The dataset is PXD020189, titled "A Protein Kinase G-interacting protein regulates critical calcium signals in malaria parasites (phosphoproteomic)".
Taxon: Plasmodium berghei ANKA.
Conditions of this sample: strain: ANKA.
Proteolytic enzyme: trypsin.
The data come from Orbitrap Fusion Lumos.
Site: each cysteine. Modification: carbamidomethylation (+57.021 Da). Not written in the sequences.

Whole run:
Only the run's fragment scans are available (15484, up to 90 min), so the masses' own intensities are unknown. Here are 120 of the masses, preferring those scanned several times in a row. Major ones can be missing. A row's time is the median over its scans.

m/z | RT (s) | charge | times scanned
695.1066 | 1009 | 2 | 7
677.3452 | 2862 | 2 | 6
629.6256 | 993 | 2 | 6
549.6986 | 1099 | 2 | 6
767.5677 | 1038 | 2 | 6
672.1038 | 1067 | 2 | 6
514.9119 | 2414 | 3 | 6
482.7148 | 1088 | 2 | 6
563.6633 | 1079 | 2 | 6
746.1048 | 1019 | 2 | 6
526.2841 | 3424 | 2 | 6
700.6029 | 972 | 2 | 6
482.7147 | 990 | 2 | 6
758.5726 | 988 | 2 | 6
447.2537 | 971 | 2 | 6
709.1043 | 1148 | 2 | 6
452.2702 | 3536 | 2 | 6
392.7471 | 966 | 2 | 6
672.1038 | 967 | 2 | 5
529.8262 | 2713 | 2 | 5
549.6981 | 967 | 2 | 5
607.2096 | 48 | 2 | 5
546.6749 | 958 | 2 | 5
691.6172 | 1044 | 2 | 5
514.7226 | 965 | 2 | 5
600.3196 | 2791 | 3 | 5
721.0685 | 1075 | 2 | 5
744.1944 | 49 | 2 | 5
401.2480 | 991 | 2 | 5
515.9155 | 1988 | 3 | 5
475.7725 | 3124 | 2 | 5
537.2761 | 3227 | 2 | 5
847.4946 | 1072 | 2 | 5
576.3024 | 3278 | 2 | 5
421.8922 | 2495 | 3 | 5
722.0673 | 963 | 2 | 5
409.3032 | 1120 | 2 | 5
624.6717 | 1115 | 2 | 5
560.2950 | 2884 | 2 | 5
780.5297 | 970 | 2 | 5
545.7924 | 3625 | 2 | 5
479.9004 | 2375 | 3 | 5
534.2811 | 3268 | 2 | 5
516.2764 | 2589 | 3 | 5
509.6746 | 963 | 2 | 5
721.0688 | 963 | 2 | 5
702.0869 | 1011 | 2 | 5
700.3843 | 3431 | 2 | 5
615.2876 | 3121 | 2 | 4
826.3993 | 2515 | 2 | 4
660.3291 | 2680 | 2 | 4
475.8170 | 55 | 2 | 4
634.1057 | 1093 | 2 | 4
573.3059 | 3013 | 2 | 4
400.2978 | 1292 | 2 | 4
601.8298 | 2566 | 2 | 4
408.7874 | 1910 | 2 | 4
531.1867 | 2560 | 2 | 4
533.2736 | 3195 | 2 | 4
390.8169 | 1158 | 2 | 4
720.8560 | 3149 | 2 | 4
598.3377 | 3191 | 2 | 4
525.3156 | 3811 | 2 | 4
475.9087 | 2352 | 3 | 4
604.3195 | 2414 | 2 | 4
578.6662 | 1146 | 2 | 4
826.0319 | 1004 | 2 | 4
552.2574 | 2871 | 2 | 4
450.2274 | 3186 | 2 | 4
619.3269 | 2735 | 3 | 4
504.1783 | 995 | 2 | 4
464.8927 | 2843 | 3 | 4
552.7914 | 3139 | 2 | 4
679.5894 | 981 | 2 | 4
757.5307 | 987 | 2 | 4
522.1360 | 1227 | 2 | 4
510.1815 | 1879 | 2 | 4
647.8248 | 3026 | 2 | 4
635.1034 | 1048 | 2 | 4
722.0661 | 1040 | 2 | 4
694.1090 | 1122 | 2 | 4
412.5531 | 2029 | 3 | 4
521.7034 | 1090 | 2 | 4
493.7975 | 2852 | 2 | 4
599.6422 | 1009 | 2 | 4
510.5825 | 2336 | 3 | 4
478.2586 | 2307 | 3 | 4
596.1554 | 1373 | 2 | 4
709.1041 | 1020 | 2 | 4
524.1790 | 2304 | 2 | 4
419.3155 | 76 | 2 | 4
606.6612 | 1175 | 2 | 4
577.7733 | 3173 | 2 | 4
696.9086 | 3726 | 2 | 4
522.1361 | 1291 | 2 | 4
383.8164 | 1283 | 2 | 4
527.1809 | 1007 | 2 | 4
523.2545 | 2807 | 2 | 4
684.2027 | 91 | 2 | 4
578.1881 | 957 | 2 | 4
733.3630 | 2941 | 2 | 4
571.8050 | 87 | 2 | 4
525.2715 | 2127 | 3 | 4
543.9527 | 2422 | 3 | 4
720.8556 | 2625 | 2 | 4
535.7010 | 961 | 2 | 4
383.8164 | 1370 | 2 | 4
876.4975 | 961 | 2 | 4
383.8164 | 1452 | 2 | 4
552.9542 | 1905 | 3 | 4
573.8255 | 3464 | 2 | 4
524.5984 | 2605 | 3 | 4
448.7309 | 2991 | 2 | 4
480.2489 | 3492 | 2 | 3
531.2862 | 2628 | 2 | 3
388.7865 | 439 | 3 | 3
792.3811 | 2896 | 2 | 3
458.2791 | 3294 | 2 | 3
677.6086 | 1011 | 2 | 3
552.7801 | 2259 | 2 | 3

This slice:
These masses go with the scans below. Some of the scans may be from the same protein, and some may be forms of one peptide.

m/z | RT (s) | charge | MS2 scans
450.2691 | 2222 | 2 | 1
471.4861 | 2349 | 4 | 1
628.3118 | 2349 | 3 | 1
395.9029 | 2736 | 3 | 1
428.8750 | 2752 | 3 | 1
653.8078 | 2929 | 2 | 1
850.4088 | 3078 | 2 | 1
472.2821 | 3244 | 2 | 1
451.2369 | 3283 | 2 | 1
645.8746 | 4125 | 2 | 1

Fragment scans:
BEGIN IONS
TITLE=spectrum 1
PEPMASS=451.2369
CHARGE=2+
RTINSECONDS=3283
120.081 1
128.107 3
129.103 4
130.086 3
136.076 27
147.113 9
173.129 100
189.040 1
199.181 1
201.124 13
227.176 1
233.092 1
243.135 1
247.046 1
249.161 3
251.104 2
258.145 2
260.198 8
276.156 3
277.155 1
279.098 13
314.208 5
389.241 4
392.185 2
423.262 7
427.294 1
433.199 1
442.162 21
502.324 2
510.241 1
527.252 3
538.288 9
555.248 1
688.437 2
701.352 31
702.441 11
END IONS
Match: SLYDYIK
Probability correct: 0.90
Lower-ranked matches: none
Fragment matches: [(129.103, "y1-H2O"), (130.086, "y1-NH3"), (136.076, "immonium Y"), (147.113, "y1"), (173.129, "a2"), (201.124, "b2"), (249.161, "int LY-CO"), (251.104, "int YD-CO"), (260.198, "y2"), (277.155, "int LY"), (279.098, "int YD"), (392.185, "int LYD"), (423.262, "y3"), (442.162, "int YDY"), (538.288, "y4"), (555.248, "int LYDY"), (701.352, "y5")]

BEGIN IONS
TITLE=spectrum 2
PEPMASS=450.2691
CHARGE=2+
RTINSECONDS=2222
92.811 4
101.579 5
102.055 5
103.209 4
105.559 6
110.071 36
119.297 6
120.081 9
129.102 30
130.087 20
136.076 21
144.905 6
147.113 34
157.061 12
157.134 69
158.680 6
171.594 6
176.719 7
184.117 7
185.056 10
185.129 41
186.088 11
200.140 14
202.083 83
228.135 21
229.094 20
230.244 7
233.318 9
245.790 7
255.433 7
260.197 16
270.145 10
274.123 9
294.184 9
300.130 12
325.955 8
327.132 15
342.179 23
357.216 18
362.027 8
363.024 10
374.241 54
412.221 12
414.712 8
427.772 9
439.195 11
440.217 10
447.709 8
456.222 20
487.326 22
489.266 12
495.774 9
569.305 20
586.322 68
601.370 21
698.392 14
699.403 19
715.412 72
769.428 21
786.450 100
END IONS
Match: IANNINIK
Probability correct: 0.75
Lower-ranked matches: LANNINLK (confidence 0.20)
Fragment matches for the leading candidate: [(129.102, "y1-H2O"), (130.087, "y1-NH3"), (147.113, "y1"), (157.134, "a2"), (185.129, "b2"), (186.088, "int AN"), (200.140, "int NI-CO"), (228.135, "int NI"), (229.094, "int NN"), (260.197, "y2"), (300.130, "int ANN"), (342.179, "int NNI"), (357.216, "y3-NH3"), (374.241, "y3"), (456.222, "int NNIN"), (487.326, "y4"), (601.370, "y5"), (698.392, "y6-NH3"), (715.412, "y6"), (769.428, "y7-NH3"), (786.450, "y7")]
Probable second peptide in the scan: SNLPDNLK, charge 2, m/z 450.74; its peaks: b2 202.083, b4 412.221, y4 489.266, y5 586.322, y6 699.403

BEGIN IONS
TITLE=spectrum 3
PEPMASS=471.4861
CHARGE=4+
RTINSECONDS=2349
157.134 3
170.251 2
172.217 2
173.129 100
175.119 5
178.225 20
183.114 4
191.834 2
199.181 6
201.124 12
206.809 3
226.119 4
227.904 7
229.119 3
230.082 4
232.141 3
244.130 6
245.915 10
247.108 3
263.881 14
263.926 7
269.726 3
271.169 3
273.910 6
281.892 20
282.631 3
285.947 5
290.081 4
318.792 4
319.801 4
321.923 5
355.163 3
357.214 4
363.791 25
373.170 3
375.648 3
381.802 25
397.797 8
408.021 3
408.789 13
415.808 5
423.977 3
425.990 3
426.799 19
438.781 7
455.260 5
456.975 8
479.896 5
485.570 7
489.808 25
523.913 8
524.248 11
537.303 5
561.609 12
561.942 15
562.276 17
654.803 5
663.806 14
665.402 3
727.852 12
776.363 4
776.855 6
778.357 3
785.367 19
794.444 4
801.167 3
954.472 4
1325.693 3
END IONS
Match: SILDKENECEKYNLK
Probability correct: 0.99
Lower-ranked matches: none
Fragment matches: [(173.129, "a2"), (183.114, "b2-H2O"), (201.124, "b2"), (355.163, "int DKE-H2O"), (357.214, "y3-NH3"), (373.170, "int DKE"), (485.570, "y11 3+"), (523.913, "y12 3+"), (524.248, "y12 3+ M+1"), (537.303, "y4"), (561.609, "y13 3+"), (561.942, "y13 3+ M+1"), (562.276, "y13 3+ M+2"), (654.803, "y10-H2O 2+"), (663.806, "y10 2+"), (665.402, "y5"), (727.852, "y11 2+"), (776.363, "y12-H2O 2+"), (776.855, "y12-NH3 2+"), (785.367, "y12 2+"), (794.444, "y6"), (954.472, "y7")]

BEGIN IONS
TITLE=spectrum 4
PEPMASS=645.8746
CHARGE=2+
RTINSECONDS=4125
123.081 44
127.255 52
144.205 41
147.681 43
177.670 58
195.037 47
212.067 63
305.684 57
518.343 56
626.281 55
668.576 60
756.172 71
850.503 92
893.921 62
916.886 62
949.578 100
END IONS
Match: NNLVNLLYISK
Probability correct: 0.60
Lower-ranked matches: none
Fragment matches: [(212.067, "b2-NH3"), (850.503, "y7"), (949.578, "y8")]

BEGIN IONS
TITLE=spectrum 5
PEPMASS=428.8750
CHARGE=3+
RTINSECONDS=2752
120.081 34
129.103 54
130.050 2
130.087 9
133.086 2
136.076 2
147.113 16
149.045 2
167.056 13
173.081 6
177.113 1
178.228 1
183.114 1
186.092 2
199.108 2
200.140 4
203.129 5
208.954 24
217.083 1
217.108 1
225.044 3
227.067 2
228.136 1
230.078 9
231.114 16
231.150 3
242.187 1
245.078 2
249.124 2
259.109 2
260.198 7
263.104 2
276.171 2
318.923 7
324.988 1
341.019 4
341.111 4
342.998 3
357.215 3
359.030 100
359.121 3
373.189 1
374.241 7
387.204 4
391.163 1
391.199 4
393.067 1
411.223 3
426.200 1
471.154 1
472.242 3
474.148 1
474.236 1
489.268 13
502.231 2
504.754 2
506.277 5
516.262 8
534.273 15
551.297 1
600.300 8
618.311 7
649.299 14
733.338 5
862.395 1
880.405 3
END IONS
Match: EFKFDEDNIK
Probability correct: 0.99
Lower-ranked matches: none
Fragment matches: [(120.081, "immonium F"), (129.103, "y1-H2O"), (130.087, "y1-NH3"), (147.113, "y1"), (242.187, "y2-H2O"), (249.124, "a2"), (259.109, "b2-H2O"), (260.198, "y2"), (341.111, "int EDN-H2O"), (357.215, "y3-NH3"), (359.121, "int EDN"), (374.241, "y3"), (387.204, "b3-H2O"), (391.199, "int KFD"), (472.242, "y4-NH3"), (474.148, "int DEDN"), (489.268, "y4"), (504.754, "y8 2+"), (534.273, "b4-H2O"), (600.300, "y5-H2O"), (618.311, "y5"), (649.299, "b5-H2O"), (733.338, "y6"), (862.395, "y7-H2O"), (880.405, "y7")]

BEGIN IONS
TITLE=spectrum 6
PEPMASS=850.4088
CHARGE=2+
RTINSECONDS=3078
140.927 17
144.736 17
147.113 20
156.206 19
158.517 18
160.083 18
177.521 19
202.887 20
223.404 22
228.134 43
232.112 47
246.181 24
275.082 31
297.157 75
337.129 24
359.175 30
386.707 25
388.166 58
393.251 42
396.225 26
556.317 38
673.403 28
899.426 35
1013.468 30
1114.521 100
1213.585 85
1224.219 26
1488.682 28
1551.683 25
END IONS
Match: INCVVTNNNDYFVK
Probability correct: 0.99
Lower-ranked matches: none
Fragment matches: [(147.113, "y1"), (228.134, "b2"), (246.181, "y2"), (275.082, "int NC"), (359.175, "int CVV"), (388.166, "b3"), (393.251, "y3"), (556.317, "y4"), (899.426, "y7"), (1013.468, "y8"), (1114.521, "y9"), (1213.585, "y10")]

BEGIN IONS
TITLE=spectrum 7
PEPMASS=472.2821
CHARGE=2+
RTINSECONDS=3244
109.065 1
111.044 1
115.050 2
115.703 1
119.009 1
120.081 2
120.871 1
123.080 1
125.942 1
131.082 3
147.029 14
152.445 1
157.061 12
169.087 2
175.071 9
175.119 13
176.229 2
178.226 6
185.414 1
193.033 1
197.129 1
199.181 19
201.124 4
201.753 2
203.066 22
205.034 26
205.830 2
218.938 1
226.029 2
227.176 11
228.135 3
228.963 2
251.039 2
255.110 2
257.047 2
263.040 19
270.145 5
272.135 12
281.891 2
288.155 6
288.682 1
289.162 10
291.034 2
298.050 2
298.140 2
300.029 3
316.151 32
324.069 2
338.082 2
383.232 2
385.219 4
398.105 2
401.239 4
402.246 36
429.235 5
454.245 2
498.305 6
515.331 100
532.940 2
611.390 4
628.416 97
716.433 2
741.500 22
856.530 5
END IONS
Match: SDIILLNR
Probability correct: 0.99
Lower-ranked matches: none
Fragment matches: [(175.071, "a2"), (175.119, "y1"), (199.181, "int II-CO"), (203.066, "b2"), (227.176, "int II"), (228.135, "int LN"), (272.135, "y2-NH3"), (288.155, "a3"), (289.162, "y2"), (298.140, "b3-H2O"), (316.151, "b3"), (385.219, "y3-NH3"), (401.239, "a4"), (402.246, "y3"), (429.235, "b4"), (498.305, "y4-NH3"), (515.331, "y4"), (611.390, "y5-NH3"), (628.416, "y5"), (741.500, "y6"), (856.530, "y7")]

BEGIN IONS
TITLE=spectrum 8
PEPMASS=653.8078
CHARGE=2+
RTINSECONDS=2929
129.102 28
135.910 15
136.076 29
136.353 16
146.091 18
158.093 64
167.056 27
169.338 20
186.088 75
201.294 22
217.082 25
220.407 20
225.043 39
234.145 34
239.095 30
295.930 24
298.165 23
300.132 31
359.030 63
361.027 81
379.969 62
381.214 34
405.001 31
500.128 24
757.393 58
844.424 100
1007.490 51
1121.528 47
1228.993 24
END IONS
Match: NANYSYNVFSK
Probability correct: 0.99
Lower-ranked matches: none
Fragment matches: [(129.102, "y1-H2O"), (136.076, "immonium Y"), (158.093, "a2"), (186.088, "b2"), (234.145, "y2"), (300.132, "b3"), (381.214, "y3"), (757.393, "y6"), (844.424, "y7"), (1007.490, "y8"), (1121.528, "y9")]

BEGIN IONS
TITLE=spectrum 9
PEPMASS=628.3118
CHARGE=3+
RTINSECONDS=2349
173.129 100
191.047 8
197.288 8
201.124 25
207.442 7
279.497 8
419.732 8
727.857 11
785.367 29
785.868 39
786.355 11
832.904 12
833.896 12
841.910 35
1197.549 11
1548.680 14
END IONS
The same neutral mass as scan 3, in a different charge state and at about the same time. Recurring here: that scan's b2, y11 2+ and y12 2+.
Match: SILDKENECEKYNLK
Probability correct: 0.90
Lower-ranked matches: none
Fragment matches: [(173.129, "a2"), (201.124, "b2"), (727.857, "y11 2+"), (785.367, "y12 2+"), (785.868, "y12 2+ M+1"), (832.904, "y13-H2O 2+"), (841.910, "y13 2+")]

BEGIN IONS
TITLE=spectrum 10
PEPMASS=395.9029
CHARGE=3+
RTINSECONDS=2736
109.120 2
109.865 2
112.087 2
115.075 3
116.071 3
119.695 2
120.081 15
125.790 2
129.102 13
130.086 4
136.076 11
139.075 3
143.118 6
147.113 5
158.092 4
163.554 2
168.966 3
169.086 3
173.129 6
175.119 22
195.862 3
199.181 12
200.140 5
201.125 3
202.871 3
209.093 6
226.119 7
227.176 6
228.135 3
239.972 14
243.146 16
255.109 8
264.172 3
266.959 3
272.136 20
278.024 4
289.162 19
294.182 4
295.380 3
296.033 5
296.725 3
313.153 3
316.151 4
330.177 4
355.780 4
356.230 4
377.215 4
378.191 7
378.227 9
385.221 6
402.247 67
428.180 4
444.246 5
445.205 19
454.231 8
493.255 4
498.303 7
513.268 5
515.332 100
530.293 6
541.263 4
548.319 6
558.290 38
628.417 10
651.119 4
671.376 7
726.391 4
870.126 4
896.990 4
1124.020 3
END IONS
Against scan 7, this peptide measures about 242.14 Da heavier. The peaks in common include scan 7's y1, y2, y3, y4 and y5. Shifted by that mass: scan 7's b2 to 445.205 (b4 here), b3 to 558.290 (b5 here), b4 to 671.376 (b6 here).
Match: NKSDIILLNR
Probability correct: 0.99
Lower-ranked matches: none
Fragment matches: [(112.087, "immonium R-NH3"), (158.092, "y1-NH3"), (175.119, "y1"), (199.181, "int II-CO"), (200.140, "int LN-CO"), (226.119, "b2-NH3"), (227.176, "int II"), (228.135, "int LN"), (243.146, "b2"), (272.136, "y2-NH3"), (289.162, "y2"), (313.153, "b3-NH3"), (316.151, "int SDI"), (330.177, "b3"), (385.221, "y3-NH3"), (402.247, "y3"), (428.180, "b4-NH3"), (444.246, "int KSDI"), (445.205, "b4"), (498.303, "y4-NH3"), (515.332, "y4"), (530.293, "a5"), (541.263, "b5-NH3"), (558.290, "b5"), (628.417, "y5"), (671.376, "b6")]

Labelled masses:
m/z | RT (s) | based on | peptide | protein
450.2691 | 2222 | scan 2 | IANNINIK (I or L uncertain) | E1-E2 ATPase, putative (A0A509AQP0)
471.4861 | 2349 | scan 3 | SILDKENECEKYNLK | E1-E2 ATPase, putative (A0A509AQP0)
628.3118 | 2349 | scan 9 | SILDKENECEKYNLK | E1-E2 ATPase, putative (A0A509AQP0)
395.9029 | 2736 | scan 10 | NKSDIILLNR | E1-E2 ATPase, putative (A0A509AQP0)
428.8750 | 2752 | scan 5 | EFKFDEDNIK | E1-E2 ATPase, putative (A0A509AQP0)
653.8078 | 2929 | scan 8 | NANYSYNVFSK | E1-E2 ATPase, putative (A0A509AQP0)
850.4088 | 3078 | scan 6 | INCVVTNNNDYFVK | E1-E2 ATPase, putative (A0A509AQP0)
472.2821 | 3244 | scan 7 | SDIILLNR | E1-E2 ATPase, putative (A0A509AQP0)
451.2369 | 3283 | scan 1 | SLYDYIK | E1-E2 ATPase, putative (A0A509AQP0)
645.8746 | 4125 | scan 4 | NNLVNLLYISK (uncertain) | E1-E2 ATPase, putative (A0A509AQP0), if the peptide is right

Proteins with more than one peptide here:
- Scans 1, 2, 3, 5, 6, 7, 8, 9 and 10: 8 peptides of E1-E2 ATPase, putative (PBANKA_1361600, A0A509AQP0). These scans cover residues 1113-1127, 1177-1190, 1210-1226, 1304-1314, 1393-1400 and 1482-1491 of its 1686 residues. Scan 4 may belong here too.